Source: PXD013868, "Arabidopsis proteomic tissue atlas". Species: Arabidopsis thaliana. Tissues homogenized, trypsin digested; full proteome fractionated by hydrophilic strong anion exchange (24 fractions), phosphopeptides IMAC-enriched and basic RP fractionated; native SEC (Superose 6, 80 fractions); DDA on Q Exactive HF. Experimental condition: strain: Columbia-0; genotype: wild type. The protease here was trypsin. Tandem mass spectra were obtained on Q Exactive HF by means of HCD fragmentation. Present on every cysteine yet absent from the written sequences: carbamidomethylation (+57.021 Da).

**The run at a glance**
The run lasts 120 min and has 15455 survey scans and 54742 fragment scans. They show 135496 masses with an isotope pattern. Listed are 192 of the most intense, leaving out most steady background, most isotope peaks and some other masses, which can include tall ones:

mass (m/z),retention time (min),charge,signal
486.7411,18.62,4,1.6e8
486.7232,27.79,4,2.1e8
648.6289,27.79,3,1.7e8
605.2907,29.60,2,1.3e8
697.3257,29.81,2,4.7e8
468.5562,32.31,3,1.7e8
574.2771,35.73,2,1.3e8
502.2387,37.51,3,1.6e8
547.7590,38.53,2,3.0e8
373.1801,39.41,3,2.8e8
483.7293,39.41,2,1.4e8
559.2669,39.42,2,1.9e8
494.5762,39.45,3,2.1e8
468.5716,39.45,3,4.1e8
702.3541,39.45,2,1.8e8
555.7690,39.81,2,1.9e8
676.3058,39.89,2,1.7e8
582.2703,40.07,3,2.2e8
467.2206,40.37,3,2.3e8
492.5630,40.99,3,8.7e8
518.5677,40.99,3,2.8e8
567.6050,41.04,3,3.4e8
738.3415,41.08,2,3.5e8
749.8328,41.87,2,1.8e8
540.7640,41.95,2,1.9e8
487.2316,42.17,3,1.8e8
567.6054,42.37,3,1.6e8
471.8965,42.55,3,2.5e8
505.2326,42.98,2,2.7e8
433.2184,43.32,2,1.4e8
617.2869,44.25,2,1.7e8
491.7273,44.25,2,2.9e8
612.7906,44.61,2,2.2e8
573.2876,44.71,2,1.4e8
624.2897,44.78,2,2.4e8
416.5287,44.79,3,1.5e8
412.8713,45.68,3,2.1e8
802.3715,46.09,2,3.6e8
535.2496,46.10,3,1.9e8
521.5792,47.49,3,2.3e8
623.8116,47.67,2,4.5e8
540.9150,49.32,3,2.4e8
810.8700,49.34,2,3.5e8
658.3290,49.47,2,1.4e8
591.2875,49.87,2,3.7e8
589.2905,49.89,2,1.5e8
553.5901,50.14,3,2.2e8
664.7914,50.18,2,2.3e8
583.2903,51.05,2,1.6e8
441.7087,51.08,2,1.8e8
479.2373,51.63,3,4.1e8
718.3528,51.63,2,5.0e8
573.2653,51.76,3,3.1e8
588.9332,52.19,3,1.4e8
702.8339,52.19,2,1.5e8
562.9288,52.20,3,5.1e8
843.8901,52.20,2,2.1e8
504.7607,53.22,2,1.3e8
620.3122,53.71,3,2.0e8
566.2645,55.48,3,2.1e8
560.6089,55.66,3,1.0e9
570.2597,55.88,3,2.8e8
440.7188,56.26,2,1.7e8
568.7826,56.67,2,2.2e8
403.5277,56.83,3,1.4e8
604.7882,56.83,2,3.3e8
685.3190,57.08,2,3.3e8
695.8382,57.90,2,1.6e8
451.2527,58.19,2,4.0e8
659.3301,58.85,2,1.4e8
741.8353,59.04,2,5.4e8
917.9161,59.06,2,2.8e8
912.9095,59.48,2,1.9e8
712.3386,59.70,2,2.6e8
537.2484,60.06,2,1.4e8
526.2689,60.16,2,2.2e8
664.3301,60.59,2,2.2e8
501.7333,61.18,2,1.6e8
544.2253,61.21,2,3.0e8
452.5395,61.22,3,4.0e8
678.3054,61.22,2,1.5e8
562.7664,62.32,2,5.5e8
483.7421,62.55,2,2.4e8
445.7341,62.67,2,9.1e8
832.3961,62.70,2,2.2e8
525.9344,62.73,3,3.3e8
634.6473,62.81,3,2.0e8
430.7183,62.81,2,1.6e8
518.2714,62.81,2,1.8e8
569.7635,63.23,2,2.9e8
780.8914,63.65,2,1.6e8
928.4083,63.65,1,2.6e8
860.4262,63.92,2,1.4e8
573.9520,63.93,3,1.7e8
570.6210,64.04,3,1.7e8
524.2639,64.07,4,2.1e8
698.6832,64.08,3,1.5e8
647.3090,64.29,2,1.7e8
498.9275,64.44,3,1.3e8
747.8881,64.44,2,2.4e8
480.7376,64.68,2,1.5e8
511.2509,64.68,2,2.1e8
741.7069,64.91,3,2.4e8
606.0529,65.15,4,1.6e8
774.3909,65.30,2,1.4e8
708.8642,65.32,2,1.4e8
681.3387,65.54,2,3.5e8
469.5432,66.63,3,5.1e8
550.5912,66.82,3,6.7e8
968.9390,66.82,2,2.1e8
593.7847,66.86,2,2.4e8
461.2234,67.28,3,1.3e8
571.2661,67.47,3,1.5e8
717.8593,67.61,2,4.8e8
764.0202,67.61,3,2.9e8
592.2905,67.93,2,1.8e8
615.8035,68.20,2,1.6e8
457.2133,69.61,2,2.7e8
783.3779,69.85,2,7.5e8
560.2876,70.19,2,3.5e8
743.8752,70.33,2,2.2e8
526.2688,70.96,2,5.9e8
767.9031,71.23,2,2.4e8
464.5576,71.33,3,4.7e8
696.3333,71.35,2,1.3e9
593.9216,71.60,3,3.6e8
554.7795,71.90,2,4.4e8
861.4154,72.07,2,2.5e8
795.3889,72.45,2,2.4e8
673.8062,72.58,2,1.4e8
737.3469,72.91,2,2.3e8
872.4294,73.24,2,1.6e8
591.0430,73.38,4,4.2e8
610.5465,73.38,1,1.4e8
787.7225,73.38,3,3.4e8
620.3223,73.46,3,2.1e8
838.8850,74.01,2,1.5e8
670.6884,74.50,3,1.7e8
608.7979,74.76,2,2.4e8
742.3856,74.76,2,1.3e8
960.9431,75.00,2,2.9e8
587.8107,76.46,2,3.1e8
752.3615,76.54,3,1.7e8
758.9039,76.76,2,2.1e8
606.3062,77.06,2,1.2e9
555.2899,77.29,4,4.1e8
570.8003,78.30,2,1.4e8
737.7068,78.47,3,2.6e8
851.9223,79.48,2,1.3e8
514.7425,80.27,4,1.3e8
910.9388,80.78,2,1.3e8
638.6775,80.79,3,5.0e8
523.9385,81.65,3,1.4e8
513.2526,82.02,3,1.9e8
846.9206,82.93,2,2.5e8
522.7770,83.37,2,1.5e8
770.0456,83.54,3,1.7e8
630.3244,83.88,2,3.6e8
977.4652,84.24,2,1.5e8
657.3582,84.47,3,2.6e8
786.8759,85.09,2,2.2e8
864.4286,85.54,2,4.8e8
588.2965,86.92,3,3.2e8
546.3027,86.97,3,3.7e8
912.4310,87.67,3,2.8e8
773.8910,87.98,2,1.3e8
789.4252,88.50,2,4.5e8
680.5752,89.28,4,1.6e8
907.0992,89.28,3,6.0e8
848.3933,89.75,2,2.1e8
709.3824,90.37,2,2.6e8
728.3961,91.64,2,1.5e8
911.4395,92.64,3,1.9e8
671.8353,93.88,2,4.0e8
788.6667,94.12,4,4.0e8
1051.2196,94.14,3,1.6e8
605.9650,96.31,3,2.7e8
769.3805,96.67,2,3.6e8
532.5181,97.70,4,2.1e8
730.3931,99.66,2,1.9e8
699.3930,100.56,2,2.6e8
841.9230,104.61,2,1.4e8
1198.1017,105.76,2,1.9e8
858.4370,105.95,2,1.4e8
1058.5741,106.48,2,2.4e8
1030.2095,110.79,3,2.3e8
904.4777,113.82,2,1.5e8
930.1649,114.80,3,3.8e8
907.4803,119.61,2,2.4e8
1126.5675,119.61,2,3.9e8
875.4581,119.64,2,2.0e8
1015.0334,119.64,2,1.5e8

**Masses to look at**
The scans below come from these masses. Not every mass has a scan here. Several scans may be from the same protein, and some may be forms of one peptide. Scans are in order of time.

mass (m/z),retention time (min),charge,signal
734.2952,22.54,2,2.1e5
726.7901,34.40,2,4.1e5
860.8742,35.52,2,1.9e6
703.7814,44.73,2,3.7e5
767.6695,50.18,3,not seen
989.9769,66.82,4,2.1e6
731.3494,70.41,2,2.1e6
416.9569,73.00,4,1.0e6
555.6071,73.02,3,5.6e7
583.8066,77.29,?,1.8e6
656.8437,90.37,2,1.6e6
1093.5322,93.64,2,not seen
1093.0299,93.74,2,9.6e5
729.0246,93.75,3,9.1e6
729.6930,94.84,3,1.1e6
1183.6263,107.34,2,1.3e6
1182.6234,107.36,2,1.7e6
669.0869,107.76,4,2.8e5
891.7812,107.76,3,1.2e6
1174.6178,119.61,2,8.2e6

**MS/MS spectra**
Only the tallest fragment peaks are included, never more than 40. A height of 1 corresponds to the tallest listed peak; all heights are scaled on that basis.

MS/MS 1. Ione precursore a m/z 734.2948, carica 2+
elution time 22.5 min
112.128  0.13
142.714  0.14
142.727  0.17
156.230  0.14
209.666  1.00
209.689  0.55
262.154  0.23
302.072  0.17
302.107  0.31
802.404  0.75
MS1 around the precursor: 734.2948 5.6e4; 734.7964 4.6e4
Top hit: ECNM[Oxidation]DPNETVSR (tentative)
Source protein: Uncharacterized protein F15D2.27 (F15D2.27, Q9C7R5), if the peptide is right
What each peak is: y7 at 802.404; y2 at 262.154

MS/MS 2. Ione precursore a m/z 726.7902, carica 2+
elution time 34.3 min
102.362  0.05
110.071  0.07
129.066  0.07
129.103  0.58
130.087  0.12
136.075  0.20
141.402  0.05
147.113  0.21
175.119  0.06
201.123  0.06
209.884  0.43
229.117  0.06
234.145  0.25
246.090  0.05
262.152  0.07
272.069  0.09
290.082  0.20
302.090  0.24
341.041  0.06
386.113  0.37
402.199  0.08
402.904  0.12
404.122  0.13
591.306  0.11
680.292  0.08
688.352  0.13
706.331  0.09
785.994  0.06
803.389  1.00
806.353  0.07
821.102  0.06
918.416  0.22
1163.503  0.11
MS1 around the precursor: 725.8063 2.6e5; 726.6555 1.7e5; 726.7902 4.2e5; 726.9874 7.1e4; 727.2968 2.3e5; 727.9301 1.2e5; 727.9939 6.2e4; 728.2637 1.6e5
Top hit: ECNMDPN[Deamidated]ETVSR (firm)
Source protein: Uncharacterized protein F15D2.27 (F15D2.27, Q9C7R5)
What each peak is: y7 at 803.389; b3-H2O at 386.113; y8 at 918.416; b2 at 290.082; b3 at 404.122; y10 at 1163.503; y5 at 591.306; y6 at 706.331; b2-H2O at 272.069; y7(2+) at 402.199; y2 at 262.152; internal-TV at 201.123; y1 at 175.119; internal-NM at 246.090

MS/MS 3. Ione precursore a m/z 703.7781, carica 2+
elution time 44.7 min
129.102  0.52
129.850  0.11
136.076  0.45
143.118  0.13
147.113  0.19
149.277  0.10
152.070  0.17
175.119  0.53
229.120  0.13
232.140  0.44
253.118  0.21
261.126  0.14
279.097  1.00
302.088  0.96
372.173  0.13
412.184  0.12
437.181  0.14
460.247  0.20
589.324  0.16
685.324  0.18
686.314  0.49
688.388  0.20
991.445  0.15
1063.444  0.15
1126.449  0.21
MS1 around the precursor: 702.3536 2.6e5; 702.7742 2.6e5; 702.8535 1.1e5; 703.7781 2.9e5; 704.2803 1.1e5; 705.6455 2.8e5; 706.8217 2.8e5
Top hit: no confident match

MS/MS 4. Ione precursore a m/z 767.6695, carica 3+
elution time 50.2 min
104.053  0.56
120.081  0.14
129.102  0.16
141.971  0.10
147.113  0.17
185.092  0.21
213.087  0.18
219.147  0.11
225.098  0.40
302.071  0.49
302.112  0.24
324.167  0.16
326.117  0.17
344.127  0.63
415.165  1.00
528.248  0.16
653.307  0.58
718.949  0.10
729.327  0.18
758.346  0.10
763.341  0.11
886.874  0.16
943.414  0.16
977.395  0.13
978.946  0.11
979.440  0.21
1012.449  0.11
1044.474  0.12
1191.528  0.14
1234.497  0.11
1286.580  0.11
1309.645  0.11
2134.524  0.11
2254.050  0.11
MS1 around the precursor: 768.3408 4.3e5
Top hit: DPMAIDDQKDEEM[Oxidation]ISSSSTGK at M+1 (good)
Source protein: Exosome complex component RRP4 homolog (RRP4, Q9ZVT7)
What each peak is: b4 at 415.165; b3 at 344.127; y7 at 653.307; M immonium at 104.053; y18(2+) isotope at 979.440; a2 at 185.092; b2 at 213.087; b3-H2O at 326.117; y1 at 147.113; y17(2+) at 943.414; y16(2+) at 886.874; b5 at 528.248; y1-H2O at 129.102; y19(2+) at 1044.474; y14-NH3(2+) at 763.341; y18(2+) at 978.946

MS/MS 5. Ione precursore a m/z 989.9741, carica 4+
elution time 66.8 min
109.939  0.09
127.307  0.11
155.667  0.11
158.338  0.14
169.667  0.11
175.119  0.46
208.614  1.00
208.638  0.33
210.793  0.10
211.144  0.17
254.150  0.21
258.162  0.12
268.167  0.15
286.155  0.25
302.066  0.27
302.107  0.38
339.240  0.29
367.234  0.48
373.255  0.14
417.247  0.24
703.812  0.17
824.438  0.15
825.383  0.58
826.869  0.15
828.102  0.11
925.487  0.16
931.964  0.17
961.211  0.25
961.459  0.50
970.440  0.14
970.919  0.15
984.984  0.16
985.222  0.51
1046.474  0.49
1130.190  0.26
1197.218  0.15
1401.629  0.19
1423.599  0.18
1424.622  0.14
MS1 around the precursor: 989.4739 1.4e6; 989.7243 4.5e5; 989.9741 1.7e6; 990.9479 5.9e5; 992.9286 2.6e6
Top hit: IPGVTVTEVGYTHGISHNPSYEDVCTNTTNHAEVVR at M+3 (good) or IPGVTVTEVGYTHGISHN[Deamidated]PSYEDVCTNTTNHAEVVR at M+2 (speculative)
Source protein: Peptide methionine sulfoxide reductase A2 (MRSA2, Q9LY15)
What each peak is (best match): y18(2+) at 1046.474; b4 at 367.234; y1 at 175.119; a4 at 339.240; internal-PGV at 254.150; b2 at 211.144; b18(2+) at 931.964; y8 at 925.487; b3 at 268.167; y7 at 824.438; y3 at 373.255

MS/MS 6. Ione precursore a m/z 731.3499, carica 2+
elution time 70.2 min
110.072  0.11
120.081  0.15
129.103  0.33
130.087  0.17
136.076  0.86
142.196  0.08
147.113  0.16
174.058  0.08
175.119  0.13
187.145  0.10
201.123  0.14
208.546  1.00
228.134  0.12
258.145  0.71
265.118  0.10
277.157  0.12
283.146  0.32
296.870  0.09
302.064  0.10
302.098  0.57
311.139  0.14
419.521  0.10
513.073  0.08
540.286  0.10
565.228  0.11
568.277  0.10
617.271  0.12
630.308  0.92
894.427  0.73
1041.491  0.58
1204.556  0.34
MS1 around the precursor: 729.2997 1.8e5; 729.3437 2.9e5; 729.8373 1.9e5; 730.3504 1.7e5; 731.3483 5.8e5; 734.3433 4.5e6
Top hit: SGIYFYTPEQEK (good)
Source protein: Peptide methionine sulfoxide reductase A2 (MRSA2, Q9LY15) (or a close relative)
What each peak is: y5 at 630.308; Y immonium at 136.076; y7 at 894.427; b3 at 258.145; y8 at 1041.491; y9 at 1204.556; y1-H2O at 129.103; internal-YF-CO at 283.146; y1-NH3 at 130.087; y1 at 147.113; F immonium at 120.081; internal-YF at 311.139; internal-IY at 277.157; internal-YT at 265.118; a5 at 540.286; b5 at 568.277

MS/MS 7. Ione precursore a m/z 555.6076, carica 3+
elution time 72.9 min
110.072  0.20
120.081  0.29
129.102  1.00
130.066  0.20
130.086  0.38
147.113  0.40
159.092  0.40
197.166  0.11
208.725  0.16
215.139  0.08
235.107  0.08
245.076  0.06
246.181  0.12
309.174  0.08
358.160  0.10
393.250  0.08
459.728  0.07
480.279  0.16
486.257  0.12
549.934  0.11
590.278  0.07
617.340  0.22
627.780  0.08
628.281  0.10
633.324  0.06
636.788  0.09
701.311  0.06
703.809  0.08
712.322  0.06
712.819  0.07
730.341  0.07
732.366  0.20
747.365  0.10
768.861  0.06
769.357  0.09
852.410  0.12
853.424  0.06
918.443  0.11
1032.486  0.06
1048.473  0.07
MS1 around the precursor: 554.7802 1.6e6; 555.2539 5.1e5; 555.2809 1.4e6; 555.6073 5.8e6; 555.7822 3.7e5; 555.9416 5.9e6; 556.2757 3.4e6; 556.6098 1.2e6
Top hit: KLEDFNWDHSFVK (firm)
Source protein: Selenoprotein O (AXX17_At5g12450, A0A178U9F5)
What each peak is: y1-H2O at 129.102; y1 at 147.113; W immonium at 159.092; y1-NH3 at 130.086; F immonium at 120.081; y5 at 617.340; y6 at 732.366; H immonium at 110.072; y4 at 480.279; y2 at 246.181; b4 at 486.257; y7 at 918.443; precursor-NH3(3+) at 549.934; b10-NH3(2+) at 628.281; b6 at 747.365; internal-LED at 358.160; y12(2+) isotope at 769.357; b10(2+) at 636.788; b10-H2O(2+) at 627.780; y5(2+) at 309.174; y3 at 393.250; y11-NH3(2+) at 703.809; internal-SF at 235.107; y11(2+) isotope at 712.819; b6-NH3 at 730.341; b8 at 1048.473; y7(2+) at 459.728; y9(2+) at 590.278; y11(2+) at 712.322; b11-H2O(2+) at 701.311; y12(2+) at 768.861; internal-ED at 245.076; y8 at 1032.486; b5 at 633.324

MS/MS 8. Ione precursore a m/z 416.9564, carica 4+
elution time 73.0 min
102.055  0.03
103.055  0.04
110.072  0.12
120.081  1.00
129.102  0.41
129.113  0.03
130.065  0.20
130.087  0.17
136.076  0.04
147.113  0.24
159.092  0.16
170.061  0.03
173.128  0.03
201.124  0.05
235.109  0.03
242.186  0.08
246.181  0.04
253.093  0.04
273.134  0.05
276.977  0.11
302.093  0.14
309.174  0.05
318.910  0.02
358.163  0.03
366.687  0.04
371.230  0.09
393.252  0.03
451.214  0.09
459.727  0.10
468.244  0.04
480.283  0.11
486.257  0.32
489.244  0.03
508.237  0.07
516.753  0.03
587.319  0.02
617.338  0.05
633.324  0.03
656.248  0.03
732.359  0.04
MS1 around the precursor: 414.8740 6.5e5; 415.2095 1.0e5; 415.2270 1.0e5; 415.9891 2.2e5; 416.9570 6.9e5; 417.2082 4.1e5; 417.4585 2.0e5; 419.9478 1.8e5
The same neutral mass as scan 7, at another charge and at about the same time. Shared peaks include scan 7's b5, y1, y2, y3, y4, y5, y5(2+) and y7(2+).
Top hit: KLEDFNWDHSFVK (firm)
Source protein: Selenoprotein O (AXX17_At5g12450, A0A178U9F5)
What each peak is: F immonium at 120.081; y1-H2O at 129.102; b4 at 486.257; y1 at 147.113; y1-NH3 at 130.087; W immonium at 159.092; H immonium at 110.072; y4 at 480.283; y7(2+) at 459.727; y7-NH3(2+) at 451.214; b3 at 371.230; b2 at 242.186; y8-NH3(2+) at 508.237; y5(2+) at 309.174; y5 at 617.338; b4-H2O at 468.244; y2 at 246.181; internal-DH at 253.093; y6(2+) at 366.687; E immonium at 102.055; internal-SF at 235.109; b5 at 633.324; y8(2+) at 516.753; internal-LED at 358.163; y3 at 393.252

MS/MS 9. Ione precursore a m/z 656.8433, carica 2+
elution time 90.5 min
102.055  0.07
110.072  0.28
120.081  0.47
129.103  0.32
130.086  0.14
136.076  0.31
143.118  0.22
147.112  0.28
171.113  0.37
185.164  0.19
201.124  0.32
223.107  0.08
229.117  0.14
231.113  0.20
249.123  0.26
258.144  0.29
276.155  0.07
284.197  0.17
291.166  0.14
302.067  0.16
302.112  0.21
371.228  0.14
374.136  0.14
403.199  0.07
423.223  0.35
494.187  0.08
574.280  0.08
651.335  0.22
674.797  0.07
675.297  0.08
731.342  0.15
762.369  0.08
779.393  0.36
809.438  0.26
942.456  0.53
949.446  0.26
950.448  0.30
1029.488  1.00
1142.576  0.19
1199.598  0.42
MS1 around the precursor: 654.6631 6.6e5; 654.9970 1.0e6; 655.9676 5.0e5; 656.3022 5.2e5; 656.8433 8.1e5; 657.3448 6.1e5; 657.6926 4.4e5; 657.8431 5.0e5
Top hit: LGLSYQDIFEK (firm)
Source protein: Rhomboid-like protein 20 (RBL20, Q9LET3) (or a close relative)
What each peak is: y8 at 1029.488; y7 at 942.456; F immonium at 120.081; y10 at 1199.598; b2 at 171.113; y6 at 779.393; y3 at 423.223; internal-LS at 201.124; y1-H2O at 129.103; Y immonium at 136.076; y2-H2O at 258.144; y1 at 147.112; a2 at 143.118; y5 at 651.335; y9 at 1142.576; b3 at 284.197; internal-DI at 229.117; b4 at 371.228; y1-NH3 at 130.086; internal-SYQD at 494.187; y6-NH3 at 762.369; E immonium at 102.055; y2 at 276.155

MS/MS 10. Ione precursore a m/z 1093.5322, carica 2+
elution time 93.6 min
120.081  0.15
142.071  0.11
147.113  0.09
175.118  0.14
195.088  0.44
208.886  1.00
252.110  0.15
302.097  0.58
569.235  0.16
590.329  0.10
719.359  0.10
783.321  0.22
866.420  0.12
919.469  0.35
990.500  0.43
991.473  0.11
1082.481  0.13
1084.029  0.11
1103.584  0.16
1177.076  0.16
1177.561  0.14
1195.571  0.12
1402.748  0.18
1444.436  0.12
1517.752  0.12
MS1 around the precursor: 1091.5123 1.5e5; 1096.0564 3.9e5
Top hit: GHGTSEVDGELLATVCGVVER at M+1 (firm)
Source protein: Exosome complex component RRP4 homolog (RRP4, Q9ZVT7)
What each peak is: internal-DGE at 302.097; b2 at 195.088; y9 at 990.500; y8 at 919.469; b8 at 783.321; y13 at 1402.748; b6 at 569.235; y10 at 1103.584; b3 at 252.110; y1 at 175.118; b12-H2O at 1177.561; b11 at 1082.481; b12 at 1195.571; y14 at 1517.752; precursor-H2O(2+) at 1084.029; y6 at 719.359

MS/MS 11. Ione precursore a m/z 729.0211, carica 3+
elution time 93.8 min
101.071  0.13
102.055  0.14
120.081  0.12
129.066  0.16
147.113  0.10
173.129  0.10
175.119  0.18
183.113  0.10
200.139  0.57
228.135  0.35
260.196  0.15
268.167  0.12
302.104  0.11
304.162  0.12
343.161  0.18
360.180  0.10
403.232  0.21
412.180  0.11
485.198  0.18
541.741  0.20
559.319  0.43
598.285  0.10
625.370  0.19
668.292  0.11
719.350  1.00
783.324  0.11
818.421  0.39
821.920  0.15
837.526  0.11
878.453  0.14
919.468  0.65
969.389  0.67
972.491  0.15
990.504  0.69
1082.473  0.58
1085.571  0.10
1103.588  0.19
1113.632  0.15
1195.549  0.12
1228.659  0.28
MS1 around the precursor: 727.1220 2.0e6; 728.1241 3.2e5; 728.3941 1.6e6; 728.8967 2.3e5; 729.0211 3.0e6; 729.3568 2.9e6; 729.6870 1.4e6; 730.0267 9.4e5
Top hit: GHGTSEVDGELLATVCGVVER (firm)
Source protein: Exosome complex component RRP4 homolog (RRP4, Q9ZVT7)
What each peak is: y6 at 719.350; y9 at 990.504; b10 at 969.389; y8 at 919.468; b11 at 1082.473; y5 at 559.319; y7 at 818.421; y3 at 403.232; b11(2+) at 541.741; y10 at 1103.588; y1 at 175.119; b10(2+) at 485.198; y9-H2O at 972.491; E immonium at 102.055; y2 at 304.162; b12 at 1195.549; b7 at 668.292; b8 at 783.324; y10-H2O at 1085.571; y6(2+) at 360.180; b12(2+) at 598.285

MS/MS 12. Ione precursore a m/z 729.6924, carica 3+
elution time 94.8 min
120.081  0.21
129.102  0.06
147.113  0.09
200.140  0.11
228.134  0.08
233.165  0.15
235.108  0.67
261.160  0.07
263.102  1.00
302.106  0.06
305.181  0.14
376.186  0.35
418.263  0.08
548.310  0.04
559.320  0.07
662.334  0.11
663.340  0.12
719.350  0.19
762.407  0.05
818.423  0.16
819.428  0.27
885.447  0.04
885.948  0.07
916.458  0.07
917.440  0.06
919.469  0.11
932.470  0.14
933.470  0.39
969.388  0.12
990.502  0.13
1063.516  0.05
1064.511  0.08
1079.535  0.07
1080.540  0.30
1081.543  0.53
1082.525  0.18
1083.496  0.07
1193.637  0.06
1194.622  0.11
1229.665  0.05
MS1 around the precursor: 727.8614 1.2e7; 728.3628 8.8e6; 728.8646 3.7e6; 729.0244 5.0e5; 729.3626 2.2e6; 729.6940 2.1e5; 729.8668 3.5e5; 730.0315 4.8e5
Top hit: GHGTSEVDGELLATVCGVVER at M+2 (good)
Source protein: Exosome complex component RRP4 homolog (RRP4, Q9ZVT7)
What each peak is: y7 isotope at 819.428; y6 at 719.350; y7 at 818.423; y9 at 990.502; b10 at 969.388; y8 at 919.469; y20(2+) at 1064.511; y5 at 559.320

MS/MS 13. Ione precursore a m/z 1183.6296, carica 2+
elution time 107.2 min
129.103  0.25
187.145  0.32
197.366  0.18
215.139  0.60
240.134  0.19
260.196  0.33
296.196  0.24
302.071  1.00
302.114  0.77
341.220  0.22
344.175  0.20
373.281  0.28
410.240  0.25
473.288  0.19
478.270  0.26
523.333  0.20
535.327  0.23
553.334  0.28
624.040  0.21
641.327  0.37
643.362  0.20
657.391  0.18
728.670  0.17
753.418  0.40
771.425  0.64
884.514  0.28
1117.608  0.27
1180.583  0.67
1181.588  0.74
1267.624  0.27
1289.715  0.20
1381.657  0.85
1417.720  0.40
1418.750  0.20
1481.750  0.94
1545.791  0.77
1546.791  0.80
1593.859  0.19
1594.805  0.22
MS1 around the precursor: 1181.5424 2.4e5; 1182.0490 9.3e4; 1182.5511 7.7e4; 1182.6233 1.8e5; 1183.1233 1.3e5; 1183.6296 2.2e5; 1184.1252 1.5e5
Top hit: IVQSLTEIVNSPEAEIYAM[Oxidation]LK at M+2 (good)
Source protein: Uncharacterized protein F15D2.27 (F15D2.27, Q9C7R5)
What each peak is: y12 at 1381.657; y10 isotope at 1181.588; y10 at 1180.583; b7 at 771.425; b7-H2O at 753.418; y5 at 641.327; y2 at 260.196; b8 at 884.514; y11 at 1267.624; y4 at 478.270; b4-H2O at 410.240; y1-H2O at 129.103; b3 at 341.220; b5-H2O at 523.333

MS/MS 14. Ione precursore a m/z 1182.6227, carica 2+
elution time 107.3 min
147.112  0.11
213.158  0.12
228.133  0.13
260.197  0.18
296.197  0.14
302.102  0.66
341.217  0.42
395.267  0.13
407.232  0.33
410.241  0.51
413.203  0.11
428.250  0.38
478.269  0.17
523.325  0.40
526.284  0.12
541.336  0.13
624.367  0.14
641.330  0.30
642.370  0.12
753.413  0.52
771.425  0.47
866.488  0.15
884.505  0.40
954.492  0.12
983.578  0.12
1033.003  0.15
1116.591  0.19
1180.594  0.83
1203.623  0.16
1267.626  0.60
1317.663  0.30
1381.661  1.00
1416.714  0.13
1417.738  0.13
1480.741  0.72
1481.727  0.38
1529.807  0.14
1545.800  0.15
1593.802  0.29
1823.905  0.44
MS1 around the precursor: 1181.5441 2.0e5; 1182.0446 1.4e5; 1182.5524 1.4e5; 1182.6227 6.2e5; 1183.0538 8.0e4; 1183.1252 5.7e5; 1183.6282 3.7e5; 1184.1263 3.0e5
Top hit: IVQSLTEIVNSPEAEIYAM[Oxidation]LK (firm)
Source protein: Uncharacterized protein F15D2.27 (F15D2.27, Q9C7R5)
What each peak is: y12 at 1381.661; y10 at 1180.594; y13 at 1480.741; y11 at 1267.626; b7-H2O at 753.413; b4-H2O at 410.241; b7 at 771.425; y16 at 1823.905; b3 at 341.217; b8 at 884.505; b5-H2O at 523.325; b4 at 428.250; y3 at 407.232; y5 at 641.330; y12-CH4SO at 1317.663; y14 at 1593.802; y10-CH4SO at 1116.591; y2 at 260.197; y4 at 478.269; y11-CH4SO at 1203.623; b8-H2O at 866.488; b6-H2O at 624.367; internal-VQ at 228.133; b5 at 541.336; b2 at 213.158; b9 at 983.578; y8 at 954.492; y1 at 147.112

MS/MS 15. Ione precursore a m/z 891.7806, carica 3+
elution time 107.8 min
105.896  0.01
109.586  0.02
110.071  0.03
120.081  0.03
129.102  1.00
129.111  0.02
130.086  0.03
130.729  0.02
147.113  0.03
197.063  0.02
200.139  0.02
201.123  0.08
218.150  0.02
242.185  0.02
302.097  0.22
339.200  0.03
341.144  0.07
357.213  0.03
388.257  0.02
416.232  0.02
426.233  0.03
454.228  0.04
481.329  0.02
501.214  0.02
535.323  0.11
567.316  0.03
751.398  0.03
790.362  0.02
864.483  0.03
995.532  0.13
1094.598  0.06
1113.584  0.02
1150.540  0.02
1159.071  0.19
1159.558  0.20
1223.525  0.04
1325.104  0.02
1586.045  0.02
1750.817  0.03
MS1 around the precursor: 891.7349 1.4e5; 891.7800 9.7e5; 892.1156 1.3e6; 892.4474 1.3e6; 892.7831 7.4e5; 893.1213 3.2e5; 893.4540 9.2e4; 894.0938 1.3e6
Top hit: DLKPENILMDTDGHVMLTDFGLAK (good)
Source protein: Serine/threonine-protein kinase AtPK1/AtPK6 (ATPK1, P42818)
What each peak is: y1-H2O at 129.102; y21(2+) at 1159.071; y9 at 995.532; y5 at 535.323; a2 at 201.123; internal-PEN at 341.144; y10 at 1094.598; internal-PENI at 454.228; y1 at 147.113; y1-NH3 at 130.086; b3 at 357.213; H immonium at 110.071; internal-PENIL at 567.316; F immonium at 120.081; y16 at 1750.817; y7 at 751.398; y8 at 864.483; b3-H2O at 339.200; y2 at 218.150; y21-NH3(2+) at 1150.540; y2-H2O at 200.139; y4 at 388.257

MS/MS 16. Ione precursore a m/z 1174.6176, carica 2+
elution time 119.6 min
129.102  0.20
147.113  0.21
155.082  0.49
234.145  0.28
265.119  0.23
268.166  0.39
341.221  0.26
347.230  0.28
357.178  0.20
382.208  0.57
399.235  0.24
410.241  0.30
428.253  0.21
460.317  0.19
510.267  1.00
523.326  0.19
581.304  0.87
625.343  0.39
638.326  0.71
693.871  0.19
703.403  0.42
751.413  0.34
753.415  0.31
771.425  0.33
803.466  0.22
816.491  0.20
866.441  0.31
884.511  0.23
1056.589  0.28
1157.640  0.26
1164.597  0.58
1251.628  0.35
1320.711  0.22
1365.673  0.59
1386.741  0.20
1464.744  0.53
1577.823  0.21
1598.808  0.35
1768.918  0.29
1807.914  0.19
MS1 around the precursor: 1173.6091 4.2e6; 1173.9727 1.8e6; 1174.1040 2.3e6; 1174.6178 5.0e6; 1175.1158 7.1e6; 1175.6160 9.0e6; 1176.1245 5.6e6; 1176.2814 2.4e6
Compared with scan 14, this peptide measures about 16.01 Da lighter. The peaks in common include that scan's b3, b4, b7, b8 and y1. Moved by the same mass: that scan's y10 to 1164.597, y11 to 1251.628, y12 to 1365.673, y13 to 1464.744, y14 to 1577.823.
Top hit: IVQSLTEIVNSPEAEIYAMLK (good)
Source protein: Uncharacterized protein F15D2.27 (F15D2.27, Q9C7R5)
What each peak is: y12 at 1365.673; y10 at 1164.597; y13 at 1464.744; y5 at 625.343; y11 at 1251.628; b7 at 771.425; b7-H2O at 753.415; b4-H2O at 410.241; b3 at 341.221; b8 at 884.511; b4 at 428.253; y14 at 1577.823; y1 at 147.113; y1-H2O at 129.102; b5-H2O at 523.326; y16 at 1807.914

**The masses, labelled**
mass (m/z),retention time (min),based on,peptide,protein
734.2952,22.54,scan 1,ECNM[Oxidation]DPNETVSR (uncertain),"F15D2.27, if the peptide is right"
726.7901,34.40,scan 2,ECNMDPN[Deamidated]ETVSR,F15D2.27
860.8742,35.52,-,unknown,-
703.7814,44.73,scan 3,unknown,-
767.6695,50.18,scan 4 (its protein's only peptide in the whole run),DPMAIDDQKDEEM[Oxidation]ISSSSTGK at M+1,RRP4 (rests on one peptide)
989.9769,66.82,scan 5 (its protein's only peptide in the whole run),IPGVTVTEVGYTHGISHNPSYEDVCTNTTNHAEVVR at M+3,MRSA2 (rests on one peptide)
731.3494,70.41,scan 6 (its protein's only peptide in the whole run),SGIYFYTPEQEK,MRSA2 (or a close relative) (rests on one peptide)
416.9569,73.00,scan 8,KLEDFNWDHSFVK,Selenoprotein O (A0A178U9F5)
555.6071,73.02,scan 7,KLEDFNWDHSFVK,Selenoprotein O (A0A178U9F5)
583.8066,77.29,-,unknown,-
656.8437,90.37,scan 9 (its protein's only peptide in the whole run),LGLSYQDIFEK,RBL20 (or a close relative) (rests on one peptide)
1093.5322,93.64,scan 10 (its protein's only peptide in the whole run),GHGTSEVDGELLATVCGVVER at M+1,RRP4 (rests on one peptide)
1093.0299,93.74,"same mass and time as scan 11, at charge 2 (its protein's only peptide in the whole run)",GHGTSEVDGELLATVCGVVER,RRP4 (rests on one peptide)
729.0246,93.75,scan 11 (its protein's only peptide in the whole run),GHGTSEVDGELLATVCGVVER,RRP4 (rests on one peptide)
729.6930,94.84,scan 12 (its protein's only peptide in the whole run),GHGTSEVDGELLATVCGVVER at M+2,RRP4 (rests on one peptide)
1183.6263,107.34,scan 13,IVQSLTEIVNSPEAEIYAM[Oxidation]LK at M+2,F15D2.27
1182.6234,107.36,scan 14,IVQSLTEIVNSPEAEIYAM[Oxidation]LK,F15D2.27
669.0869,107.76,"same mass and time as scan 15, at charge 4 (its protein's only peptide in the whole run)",DLKPENILMDTDGHVMLTDFGLAK,ATPK1 (rests on one peptide)
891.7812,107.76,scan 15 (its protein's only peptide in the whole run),DLKPENILMDTDGHVMLTDFGLAK,ATPK1 (rests on one peptide)
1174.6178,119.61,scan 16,IVQSLTEIVNSPEAEIYAMLK,F15D2.27

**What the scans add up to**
- Scans 2, 13, 14 and 16: 2 peptides of Uncharacterized protein F15D2.27 (F15D2.27, Q9C7R5). These scans cover residues 24-56 of its 858 residues. Scan 1 may belong here too.
- Scans 4, 10, 11 and 12: 2 peptides of Exosome complex component RRP4 homolog (RRP4, Q9ZVT7). These scans cover residues 55-75 and 227-247 of its 322 residues.
- Scans 5 and 6: 2 peptides of Peptide methionine sulfoxide reductase A2 (MRSA2, Q9LY15). These scans cover residues 71-106 and 145-156 of its 218 residues. 1 of the peptides could also come from a close relative.